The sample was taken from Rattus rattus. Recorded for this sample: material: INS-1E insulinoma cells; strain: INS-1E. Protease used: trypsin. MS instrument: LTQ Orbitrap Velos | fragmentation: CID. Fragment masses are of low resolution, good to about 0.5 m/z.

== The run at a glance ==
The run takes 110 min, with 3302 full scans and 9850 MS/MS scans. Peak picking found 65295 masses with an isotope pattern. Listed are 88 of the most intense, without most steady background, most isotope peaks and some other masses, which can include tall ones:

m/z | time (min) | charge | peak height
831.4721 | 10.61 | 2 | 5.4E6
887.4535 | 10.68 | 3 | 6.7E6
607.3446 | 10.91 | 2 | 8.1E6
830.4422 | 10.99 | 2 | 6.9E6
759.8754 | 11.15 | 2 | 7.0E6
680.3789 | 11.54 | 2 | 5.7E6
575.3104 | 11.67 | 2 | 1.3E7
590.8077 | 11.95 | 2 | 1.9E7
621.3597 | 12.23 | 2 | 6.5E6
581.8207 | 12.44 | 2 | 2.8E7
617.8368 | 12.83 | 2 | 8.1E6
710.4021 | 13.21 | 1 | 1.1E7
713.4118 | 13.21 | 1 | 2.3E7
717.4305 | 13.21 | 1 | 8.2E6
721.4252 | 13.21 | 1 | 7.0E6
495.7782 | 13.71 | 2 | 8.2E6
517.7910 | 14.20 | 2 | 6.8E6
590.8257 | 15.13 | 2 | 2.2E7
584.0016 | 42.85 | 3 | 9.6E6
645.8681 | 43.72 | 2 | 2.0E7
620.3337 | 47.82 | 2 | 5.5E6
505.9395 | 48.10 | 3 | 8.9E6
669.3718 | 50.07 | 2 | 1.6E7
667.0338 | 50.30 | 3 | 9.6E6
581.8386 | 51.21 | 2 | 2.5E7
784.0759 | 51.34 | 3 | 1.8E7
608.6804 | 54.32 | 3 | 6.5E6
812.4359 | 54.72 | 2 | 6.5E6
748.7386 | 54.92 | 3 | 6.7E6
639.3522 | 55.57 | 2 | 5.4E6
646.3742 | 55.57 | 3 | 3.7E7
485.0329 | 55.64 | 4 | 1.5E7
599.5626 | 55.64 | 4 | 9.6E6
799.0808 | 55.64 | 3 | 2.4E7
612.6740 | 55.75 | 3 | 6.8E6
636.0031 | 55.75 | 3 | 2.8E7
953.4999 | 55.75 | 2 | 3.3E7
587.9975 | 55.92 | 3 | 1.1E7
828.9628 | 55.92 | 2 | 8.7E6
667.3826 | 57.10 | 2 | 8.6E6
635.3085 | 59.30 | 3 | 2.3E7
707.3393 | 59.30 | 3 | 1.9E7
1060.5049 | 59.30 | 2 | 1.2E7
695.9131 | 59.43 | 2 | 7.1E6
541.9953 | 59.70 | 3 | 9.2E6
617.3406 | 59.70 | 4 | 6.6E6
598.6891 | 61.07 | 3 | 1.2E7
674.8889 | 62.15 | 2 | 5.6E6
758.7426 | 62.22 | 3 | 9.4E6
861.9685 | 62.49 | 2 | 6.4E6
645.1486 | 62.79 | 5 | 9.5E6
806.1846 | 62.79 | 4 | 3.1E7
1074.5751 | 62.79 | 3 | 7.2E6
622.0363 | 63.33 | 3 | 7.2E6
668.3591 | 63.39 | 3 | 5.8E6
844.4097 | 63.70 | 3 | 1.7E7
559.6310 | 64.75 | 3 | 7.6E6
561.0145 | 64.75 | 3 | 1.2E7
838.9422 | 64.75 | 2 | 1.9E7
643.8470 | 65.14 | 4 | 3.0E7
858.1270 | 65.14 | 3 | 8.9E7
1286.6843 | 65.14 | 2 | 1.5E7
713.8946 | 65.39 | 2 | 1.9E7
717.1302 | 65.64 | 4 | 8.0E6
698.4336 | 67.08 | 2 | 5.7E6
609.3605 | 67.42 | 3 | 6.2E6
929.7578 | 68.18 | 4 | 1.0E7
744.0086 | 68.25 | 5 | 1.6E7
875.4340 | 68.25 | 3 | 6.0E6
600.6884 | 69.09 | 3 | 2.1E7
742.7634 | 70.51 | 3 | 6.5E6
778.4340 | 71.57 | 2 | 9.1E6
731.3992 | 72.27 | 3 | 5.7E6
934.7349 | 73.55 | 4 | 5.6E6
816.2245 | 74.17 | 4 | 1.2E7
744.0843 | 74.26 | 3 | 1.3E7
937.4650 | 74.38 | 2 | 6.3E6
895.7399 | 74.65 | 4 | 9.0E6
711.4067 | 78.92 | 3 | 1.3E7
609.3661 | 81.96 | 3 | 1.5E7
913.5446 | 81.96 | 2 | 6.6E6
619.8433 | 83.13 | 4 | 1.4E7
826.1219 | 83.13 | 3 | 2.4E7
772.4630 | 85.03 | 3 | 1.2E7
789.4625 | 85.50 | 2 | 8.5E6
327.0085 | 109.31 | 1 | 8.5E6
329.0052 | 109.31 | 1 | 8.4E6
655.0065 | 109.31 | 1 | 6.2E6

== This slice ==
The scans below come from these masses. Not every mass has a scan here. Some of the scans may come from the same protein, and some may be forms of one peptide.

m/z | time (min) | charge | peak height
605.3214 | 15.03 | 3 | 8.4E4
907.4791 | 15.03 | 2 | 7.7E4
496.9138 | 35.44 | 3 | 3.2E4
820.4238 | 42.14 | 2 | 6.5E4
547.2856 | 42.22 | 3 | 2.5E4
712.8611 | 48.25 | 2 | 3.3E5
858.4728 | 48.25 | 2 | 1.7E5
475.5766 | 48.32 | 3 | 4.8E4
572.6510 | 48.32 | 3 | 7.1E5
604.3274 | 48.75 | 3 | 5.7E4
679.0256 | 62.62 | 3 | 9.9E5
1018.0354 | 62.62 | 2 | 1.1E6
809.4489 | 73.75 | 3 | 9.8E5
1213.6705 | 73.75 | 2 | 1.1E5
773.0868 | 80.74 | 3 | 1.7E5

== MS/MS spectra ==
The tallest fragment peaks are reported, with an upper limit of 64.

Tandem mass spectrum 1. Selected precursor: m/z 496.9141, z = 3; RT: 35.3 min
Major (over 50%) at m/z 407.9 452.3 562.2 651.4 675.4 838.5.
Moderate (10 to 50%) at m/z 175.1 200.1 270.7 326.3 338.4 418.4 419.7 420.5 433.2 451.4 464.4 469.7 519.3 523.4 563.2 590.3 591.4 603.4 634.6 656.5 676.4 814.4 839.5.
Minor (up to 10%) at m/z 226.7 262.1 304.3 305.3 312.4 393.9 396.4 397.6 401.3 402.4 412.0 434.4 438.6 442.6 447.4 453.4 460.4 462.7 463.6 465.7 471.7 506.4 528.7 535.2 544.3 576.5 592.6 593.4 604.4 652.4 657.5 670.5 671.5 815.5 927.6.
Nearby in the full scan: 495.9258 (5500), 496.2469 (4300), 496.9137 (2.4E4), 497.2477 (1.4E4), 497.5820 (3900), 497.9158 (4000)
Candidates:
* (+304.21)-M(+15.99)AQYLEEER (99%)
From: Coiled-coil domain containing 6 (Ccdc6, D4AEK9, Rattus norvegicus)
Peak annotations:
562.2	y4
407.9	b4++
675.4	y5
838.5	y6
452.3	b1
651.4	b3
814.4	b4
464.4	b5++
433.2	y3
326.3	b3++
419.7	y6++
839.5	y6 isotope
519.3	y8++
563.2	y4 isotope
175.1	y1
338.4	y5++
676.4	y5 isotope
523.4	b2
304.3	y2
815.5	b4 isotope
453.4	b1 isotope
593.4	b7++
652.4	b3 isotope
528.7	b6++
434.4	y3 isotope
927.6	b5

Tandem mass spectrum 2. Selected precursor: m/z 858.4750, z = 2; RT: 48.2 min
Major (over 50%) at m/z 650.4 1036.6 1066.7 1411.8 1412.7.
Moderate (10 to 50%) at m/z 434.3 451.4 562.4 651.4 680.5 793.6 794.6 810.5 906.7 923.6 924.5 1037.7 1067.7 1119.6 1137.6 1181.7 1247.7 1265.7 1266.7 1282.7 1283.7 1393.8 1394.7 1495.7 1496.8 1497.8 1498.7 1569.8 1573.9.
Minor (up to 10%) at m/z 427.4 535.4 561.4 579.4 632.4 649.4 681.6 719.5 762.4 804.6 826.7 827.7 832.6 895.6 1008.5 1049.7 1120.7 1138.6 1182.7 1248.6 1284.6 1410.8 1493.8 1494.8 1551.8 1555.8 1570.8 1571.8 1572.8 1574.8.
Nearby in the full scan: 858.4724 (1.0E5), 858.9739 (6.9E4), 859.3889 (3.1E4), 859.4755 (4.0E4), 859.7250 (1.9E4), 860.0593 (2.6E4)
Candidates:
* (+304.21)-ETDC(+57.02)LLTQK(+304.21) (99%)
From: Poly(A) polymerase (Papola, A0A8I6A6U9, Rattus norvegicus)
Peak annotations:
650.4	b3
1036.6	b6
1066.7	y6
923.6	b5
1282.7	y8
680.5	y3
434.3	b1
451.4	y1
1283.7	y8 isotope
1067.7	y6 isotope
1265.7	b8
1119.6	b7-H2O
793.6	y4
1037.7	b6 isotope
810.5	b4
651.4	b3 isotope
1247.7	b8-H2O
1181.7	y7
562.4	y2-NH3
1137.6	b7
924.5	b5 isotope
906.7	y5
1266.7	b8 isotope
794.6	y4 isotope
1120.7	b7-H2O isotope
681.6	y3 isotope
1049.7	y6-NH3
535.4	b2
579.4	y2
1182.7	y7 isotope
632.4	b3-H2O
561.4	y2-H2O
1138.6	b7 isotope

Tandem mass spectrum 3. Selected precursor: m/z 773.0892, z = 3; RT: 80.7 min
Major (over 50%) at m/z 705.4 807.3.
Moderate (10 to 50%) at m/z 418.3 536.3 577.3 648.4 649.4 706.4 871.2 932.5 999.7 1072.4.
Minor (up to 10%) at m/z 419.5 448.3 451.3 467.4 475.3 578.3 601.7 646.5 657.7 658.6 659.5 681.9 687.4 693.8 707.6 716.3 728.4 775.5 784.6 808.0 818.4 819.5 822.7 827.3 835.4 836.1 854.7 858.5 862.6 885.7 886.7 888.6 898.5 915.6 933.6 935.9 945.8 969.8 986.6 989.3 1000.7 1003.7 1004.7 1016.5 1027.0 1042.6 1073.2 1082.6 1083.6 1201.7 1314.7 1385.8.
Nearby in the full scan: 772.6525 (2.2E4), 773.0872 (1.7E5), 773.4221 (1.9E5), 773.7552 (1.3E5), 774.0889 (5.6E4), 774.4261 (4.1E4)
Candidates:
* (+304.21)-IGPSILNSDLANLGAEC(+57.02)LR (99%)
From: Ribulose-phosphate 3-epimerase (Rpe, A0A8I6GEB4, Rattus norvegicus)
Peak annotations:
807.3	b13++
705.4	y6
706.4	y6 isotope
418.3	b1
932.5	y8
577.3	y4
1072.4	b18++
999.7	b7
648.4	y5
871.2	b15++
818.4	y7
693.8	b11++
1003.7	y9
601.7	b9++
448.3	y3
835.4	b14++
933.6	y8 isotope
578.3	y4 isotope
1201.7	b9
885.7	b6
419.5	b1 isotope
687.4	y6-H2O
819.5	y7 isotope
1004.7	y9 isotope
475.3	b2
1000.7	b7 isotope
1385.8	b11
986.6	y9-NH3
886.7	b6 isotope

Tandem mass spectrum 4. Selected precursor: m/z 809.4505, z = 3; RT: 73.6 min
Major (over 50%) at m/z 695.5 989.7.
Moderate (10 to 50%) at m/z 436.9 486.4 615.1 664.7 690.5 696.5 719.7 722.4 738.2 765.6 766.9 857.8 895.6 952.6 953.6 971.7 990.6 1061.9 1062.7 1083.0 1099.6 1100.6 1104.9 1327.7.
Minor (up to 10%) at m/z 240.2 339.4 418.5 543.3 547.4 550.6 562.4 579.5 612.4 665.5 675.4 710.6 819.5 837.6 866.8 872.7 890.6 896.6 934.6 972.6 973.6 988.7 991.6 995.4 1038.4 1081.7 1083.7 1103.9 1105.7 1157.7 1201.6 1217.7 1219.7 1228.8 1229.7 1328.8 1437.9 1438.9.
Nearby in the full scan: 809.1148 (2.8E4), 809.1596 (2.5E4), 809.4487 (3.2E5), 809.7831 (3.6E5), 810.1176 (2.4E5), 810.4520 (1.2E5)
Candidates:
* (+304.21)-LEQQSVPAAVFGSLK(+304.21)ED (99%)
From: Pre-mRNA-splicing factor SYF1 (Xab2, Q99PK0, Rattus norvegicus)
Peak annotations:
989.7	b6
695.5	y3
990.6	b6 isotope
664.7	b10++
952.6	y6
615.1	b9++
1083.0	b15++
971.7	b6-H2O
1099.6	y7
719.7	y11++
766.9	b12++
696.5	y3 isotope
953.6	y6 isotope
895.6	y5
738.2	b11++
857.8	b14-H2O++
1327.7	b10
1100.6	y7 isotope
1228.8	b9
872.7	b5-H2O
1328.8	b10 isotope
675.4	b3
547.4	b2
418.5	b1
579.5	b8++
1229.7	b9 isotope
934.6	y6-H2O
896.6	y5 isotope
550.6	y7++
1437.9	y11
1157.7	b8
710.6	y11-H2O++
890.6	b5
866.8	b14++
1081.7	y7-H2O

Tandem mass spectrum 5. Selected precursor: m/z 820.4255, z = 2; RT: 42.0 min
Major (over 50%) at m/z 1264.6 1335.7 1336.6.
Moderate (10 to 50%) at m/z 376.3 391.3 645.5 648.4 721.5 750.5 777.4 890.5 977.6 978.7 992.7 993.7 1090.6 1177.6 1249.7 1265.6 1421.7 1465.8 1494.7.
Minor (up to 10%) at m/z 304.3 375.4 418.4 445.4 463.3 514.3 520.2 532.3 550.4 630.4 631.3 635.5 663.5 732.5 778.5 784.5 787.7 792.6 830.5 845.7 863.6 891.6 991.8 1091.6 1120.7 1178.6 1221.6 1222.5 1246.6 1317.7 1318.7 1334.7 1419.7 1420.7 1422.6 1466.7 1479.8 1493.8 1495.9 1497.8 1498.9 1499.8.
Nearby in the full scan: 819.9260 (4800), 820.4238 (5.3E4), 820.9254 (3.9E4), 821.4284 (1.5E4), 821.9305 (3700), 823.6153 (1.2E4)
Candidates:
* (+304.21)-ASSLSLEQESER (99%)
From: Condensin-2 complex subunit D3 (Ncapd3, A0A140UHX3, Rattus norvegicus)
Peak annotations:
1264.6	y11
977.6	y8
1265.6	y11 isotope
376.3	b1
648.4	y5
992.7	b7
1177.6	y10
890.5	y7
777.4	y6
978.7	y8 isotope
1090.6	y9
1249.7	b9
391.3	y3
645.5	b4-H2O
993.7	b7 isotope
750.5	b5
1465.8	b11
663.5	b4
463.3	b2
631.3	y5-NH3
1178.6	y10 isotope
732.5	b5-H2O
445.4	b2-H2O
304.3	y2
532.3	b3-H2O
891.6	y7 isotope
1091.6	y9 isotope
1120.7	b8
550.4	b3
630.4	y5-H2O
1246.6	y11-H2O
778.5	y6 isotope
520.2	y4
1466.7	b11 isotope
863.6	b6
635.5	a4

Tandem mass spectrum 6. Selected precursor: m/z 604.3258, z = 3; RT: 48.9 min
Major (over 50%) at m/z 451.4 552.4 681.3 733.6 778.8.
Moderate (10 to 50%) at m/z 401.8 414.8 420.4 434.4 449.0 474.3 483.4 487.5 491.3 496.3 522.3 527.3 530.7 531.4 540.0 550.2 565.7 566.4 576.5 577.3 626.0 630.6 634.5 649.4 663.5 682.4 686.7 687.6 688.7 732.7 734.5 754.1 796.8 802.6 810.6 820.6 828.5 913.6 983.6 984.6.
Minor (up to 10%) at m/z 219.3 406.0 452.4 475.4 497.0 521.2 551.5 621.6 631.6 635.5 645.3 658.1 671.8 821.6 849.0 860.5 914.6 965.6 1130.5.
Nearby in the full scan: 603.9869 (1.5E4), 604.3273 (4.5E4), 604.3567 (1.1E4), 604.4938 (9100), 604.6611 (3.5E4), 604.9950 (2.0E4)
Candidates:
* (+304.21)-DTLVSYM(+15.99)ETK(+304.21) (99%)
From: Ring finger protein 213 (Rnf213, A0A8I6AKP6, Rattus norvegicus)
Peak annotations:
733.6	b4
681.3	b9++
451.4	y1
552.4	y2
634.5	b3
540.0	y6++
820.6	b5
483.4	b6-H2O++
734.5	b4 isotope
802.6	b5-H2O
828.5	y4
983.6	b6
496.3	y5++
414.8	y4++
434.4	y1-NH3
630.6	b8++
687.6	y9-H2O++
401.8	b5-H2O++
420.4	b1
984.6	b6 isotope
821.6	b5 isotope
452.4	y1 isotope
965.6	b6-H2O
635.5	b3 isotope
621.6	b8-H2O++
671.8	b9-H2O++
1130.5	b7

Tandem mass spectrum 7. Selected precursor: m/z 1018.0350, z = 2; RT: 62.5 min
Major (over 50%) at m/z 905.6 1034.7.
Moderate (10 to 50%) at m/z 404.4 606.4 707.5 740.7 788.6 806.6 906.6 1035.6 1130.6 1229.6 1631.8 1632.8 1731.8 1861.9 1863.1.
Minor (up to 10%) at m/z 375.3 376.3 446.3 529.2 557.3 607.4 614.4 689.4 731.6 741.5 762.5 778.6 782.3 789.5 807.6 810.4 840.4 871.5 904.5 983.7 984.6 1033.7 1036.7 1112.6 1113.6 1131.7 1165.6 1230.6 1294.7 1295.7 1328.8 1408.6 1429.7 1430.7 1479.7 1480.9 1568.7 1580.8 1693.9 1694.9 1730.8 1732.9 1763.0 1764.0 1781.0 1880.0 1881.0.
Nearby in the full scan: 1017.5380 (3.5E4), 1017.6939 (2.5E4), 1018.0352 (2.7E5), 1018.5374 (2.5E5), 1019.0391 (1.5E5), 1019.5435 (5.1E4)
Candidates:
* (+304.21)-VSDTVVEPYNATLSVH (99%)
From: Tubulin beta-5 chain (Tubb5, P69897, Rattus norvegicus) (or a close relative)
Peak annotations:
1034.7	b7
905.6	b6
806.6	b5
1035.6	b7 isotope
606.4	b3
906.6	b6 isotope
1863.1	b15-NH3
404.4	b1
1631.8	y15
1861.9	b15-H2O
707.5	b4
1229.6	y11
1632.8	y15 isotope
788.6	b5-H2O
1130.6	y10
1429.7	y13
1479.7	b11
1430.7	y13 isotope
1294.7	b9
807.6	b5 isotope
1693.9	b13
904.5	y8
1112.6	y10-H2O
1230.6	y11 isotope
1131.7	b8
1694.9	b13 isotope
1408.6	b10
689.4	b4-H2O
1480.9	b11 isotope
1763.0	b14-H2O
607.4	b3 isotope
1295.7	b9 isotope
778.6	a5
983.7	y9-H2O
1880.0	b15
1580.8	b12
1781.0	b14
1881.0	b15 isotope
1328.8	y12

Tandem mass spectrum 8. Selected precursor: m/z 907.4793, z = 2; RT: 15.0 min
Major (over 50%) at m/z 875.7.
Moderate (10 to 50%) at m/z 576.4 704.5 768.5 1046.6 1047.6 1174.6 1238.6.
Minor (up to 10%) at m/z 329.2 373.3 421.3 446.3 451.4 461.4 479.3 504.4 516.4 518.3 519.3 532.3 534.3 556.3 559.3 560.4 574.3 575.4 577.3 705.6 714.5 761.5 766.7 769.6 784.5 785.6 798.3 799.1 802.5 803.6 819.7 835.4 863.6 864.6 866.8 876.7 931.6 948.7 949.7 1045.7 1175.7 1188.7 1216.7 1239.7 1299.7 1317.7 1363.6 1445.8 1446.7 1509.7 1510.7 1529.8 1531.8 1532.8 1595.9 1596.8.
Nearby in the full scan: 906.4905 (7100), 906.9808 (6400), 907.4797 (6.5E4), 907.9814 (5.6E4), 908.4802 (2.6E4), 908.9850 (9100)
Candidates:
* (+304.21)-RDPEEDGIM(+15.99)K(+304.21) (99%)
From: Cohesin subunit SA (Stag2, A0A0G2K4D9, Rattus norvegicus)
Peak annotations:
1046.6	b6
576.4	b2
768.5	y4
1238.6	y8
1047.6	b6 isotope
802.5	b4
1239.7	y8 isotope
577.3	b2 isotope
931.6	b5
1216.7	b8
803.6	b4 isotope
559.3	b2-NH3
451.4	y1
769.6	y4 isotope
461.4	b1
1363.6	b9
784.5	b4-H2O
1188.7	a8

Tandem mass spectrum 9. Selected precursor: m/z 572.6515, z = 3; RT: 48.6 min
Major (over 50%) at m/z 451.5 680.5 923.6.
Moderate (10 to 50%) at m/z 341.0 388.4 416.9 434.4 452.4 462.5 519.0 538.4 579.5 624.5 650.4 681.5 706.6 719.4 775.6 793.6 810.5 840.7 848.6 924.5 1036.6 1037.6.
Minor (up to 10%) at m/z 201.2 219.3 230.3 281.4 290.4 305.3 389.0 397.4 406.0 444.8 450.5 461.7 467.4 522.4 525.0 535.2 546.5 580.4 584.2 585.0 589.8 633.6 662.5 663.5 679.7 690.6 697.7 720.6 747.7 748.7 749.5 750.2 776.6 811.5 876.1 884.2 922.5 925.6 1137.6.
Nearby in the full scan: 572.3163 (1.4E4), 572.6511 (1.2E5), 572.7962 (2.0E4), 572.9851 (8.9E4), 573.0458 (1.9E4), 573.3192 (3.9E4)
Same neutral mass as scan 2, at another charge and at about the same time. Shared peaks include that scan's b4, b5, b6, b7, y1, y2, y3 and y4.
Candidates:
* (+304.21)-ETDC(+57.02)LLTQK(+304.21) (99%)
From: Poly(A) polymerase (Papola, A0A8I6A6U9, Rattus norvegicus)
Peak annotations:
451.5	y1
923.6	b5
680.5	y3
519.0	b6++
810.5	b4
1036.6	b6
579.5	y2
924.5	b5 isotope
462.5	b5++
341.0	y3++
681.5	y3 isotope
775.6	y4-H2O
624.5	b8-H2O++
452.4	y1 isotope
434.4	b1
650.4	b3
1037.6	b6 isotope
793.6	y4
388.4	y4-H2O++
397.4	y4++
776.6	y4-H2O isotope
811.5	b4 isotope
580.4	y2 isotope
290.4	y2++
663.5	y3-NH3
1137.6	b7
406.0	b4++
525.0	y6-H2O++
662.5	y3-H2O

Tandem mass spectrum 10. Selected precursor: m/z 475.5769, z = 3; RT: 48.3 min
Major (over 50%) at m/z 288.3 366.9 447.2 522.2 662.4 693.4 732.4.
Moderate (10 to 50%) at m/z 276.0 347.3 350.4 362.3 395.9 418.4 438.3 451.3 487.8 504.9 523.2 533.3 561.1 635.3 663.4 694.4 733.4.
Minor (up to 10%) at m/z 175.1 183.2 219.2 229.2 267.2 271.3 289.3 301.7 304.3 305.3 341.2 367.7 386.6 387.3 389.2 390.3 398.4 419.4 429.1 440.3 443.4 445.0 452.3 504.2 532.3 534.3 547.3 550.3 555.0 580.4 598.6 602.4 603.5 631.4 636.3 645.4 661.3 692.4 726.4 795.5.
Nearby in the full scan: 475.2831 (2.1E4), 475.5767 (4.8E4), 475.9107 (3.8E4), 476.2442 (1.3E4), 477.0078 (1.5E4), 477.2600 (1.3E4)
Candidates:
* (+304.21)-LDC(+57.02)PLAM(+15.99)ER (99%)
From: Vacuolar protein sorting-associated protein 28 homolog (Vps28, B5DEN9, Rattus norvegicus)
Peak annotations:
366.9	y6++
693.4	b3
522.2	y4
732.4	y6
447.2	y7++
395.9	b4++
418.4	b1
451.3	y3
533.3	b2
347.3	b3++
733.4	y6 isotope
694.4	b3 isotope
487.8	b6++
635.3	y5
523.2	y4 isotope
304.3	y2
175.1	y1
534.3	b2 isotope
419.4	b1 isotope
636.3	y5 isotope

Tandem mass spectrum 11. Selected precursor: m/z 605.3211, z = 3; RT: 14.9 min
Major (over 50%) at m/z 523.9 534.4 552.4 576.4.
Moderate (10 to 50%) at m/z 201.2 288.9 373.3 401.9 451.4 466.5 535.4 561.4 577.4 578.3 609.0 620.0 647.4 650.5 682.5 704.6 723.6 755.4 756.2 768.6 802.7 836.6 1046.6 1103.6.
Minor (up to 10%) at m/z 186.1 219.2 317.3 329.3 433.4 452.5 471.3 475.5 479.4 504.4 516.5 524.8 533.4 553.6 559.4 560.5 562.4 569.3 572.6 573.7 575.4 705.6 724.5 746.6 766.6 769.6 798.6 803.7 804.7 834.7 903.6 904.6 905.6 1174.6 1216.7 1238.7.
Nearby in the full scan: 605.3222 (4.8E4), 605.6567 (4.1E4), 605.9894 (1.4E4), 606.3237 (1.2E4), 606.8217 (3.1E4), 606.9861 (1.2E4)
The same neutral mass as scan 8, at another charge and at about the same time. The peaks in common include scan 8's b2, b6, b8, y1, y4 and y8.
Candidates:
* (+304.21)-RDPEEDGIM(+15.99)K(+304.21) (98%)
From: Cohesin subunit SA (Stag2, A0A0G2K4D9, Rattus norvegicus)
Peak annotations:
523.9	b6++
576.4	b2
552.4	b7++
288.9	b2++
768.6	y4
451.4	y1
609.0	b8++
466.5	b5++
401.9	b4++
577.4	b2 isotope
620.0	y8++
682.5	b9++
1046.6	b6
1103.6	b7
559.4	b2-NH3
769.6	y4 isotope
452.5	y1 isotope
1216.7	b8
1238.7	y8

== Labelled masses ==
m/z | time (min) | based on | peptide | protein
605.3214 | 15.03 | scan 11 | (+304.21)-RDPEEDGIM(+15.99)K(+304.21) | Stag2
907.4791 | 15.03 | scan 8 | (+304.21)-RDPEEDGIM(+15.99)K(+304.21) | Stag2
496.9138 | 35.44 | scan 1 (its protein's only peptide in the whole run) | (+304.21)-M(+15.99)AQYLEEER | Ccdc6 (rests on one peptide)
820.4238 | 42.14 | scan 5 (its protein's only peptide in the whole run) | (+304.21)-ASSLSLEQESER | Ncapd3 (rests on one peptide)
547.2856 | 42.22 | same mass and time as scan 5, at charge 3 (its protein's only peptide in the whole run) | (+304.21)-ASSLSLEQESER | Ncapd3 (rests on one peptide)
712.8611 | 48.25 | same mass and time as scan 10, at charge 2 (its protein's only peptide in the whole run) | (+304.21)-LDC(+57.02)PLAM(+15.99)ER | Vps28 (rests on one peptide)
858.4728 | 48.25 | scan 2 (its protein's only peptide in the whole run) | (+304.21)-ETDC(+57.02)LLTQK(+304.21) | Papola (rests on one peptide)
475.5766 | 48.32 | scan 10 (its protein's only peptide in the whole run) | (+304.21)-LDC(+57.02)PLAM(+15.99)ER | Vps28 (rests on one peptide)
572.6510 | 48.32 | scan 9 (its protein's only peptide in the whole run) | (+304.21)-ETDC(+57.02)LLTQK(+304.21) | Papola (rests on one peptide)
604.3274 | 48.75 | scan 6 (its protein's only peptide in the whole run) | (+304.21)-DTLVSYM(+15.99)ETK(+304.21) | Rnf213 (rests on one peptide)
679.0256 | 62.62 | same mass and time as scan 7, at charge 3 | (+304.21)-VSDTVVEPYNATLSVH | Tubb5 (or a close relative)
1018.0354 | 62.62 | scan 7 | (+304.21)-VSDTVVEPYNATLSVH | Tubb5 (or a close relative)
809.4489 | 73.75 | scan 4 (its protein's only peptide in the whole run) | (+304.21)-LEQQSVPAAVFGSLK(+304.21)ED | Xab2 (rests on one peptide)
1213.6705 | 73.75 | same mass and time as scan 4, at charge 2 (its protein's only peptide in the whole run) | (+304.21)-LEQQSVPAAVFGSLK(+304.21)ED | Xab2 (rests on one peptide)
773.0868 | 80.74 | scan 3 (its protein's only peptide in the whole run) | (+304.21)-IGPSILNSDLANLGAEC(+57.02)LR | Rpe (rests on one peptide)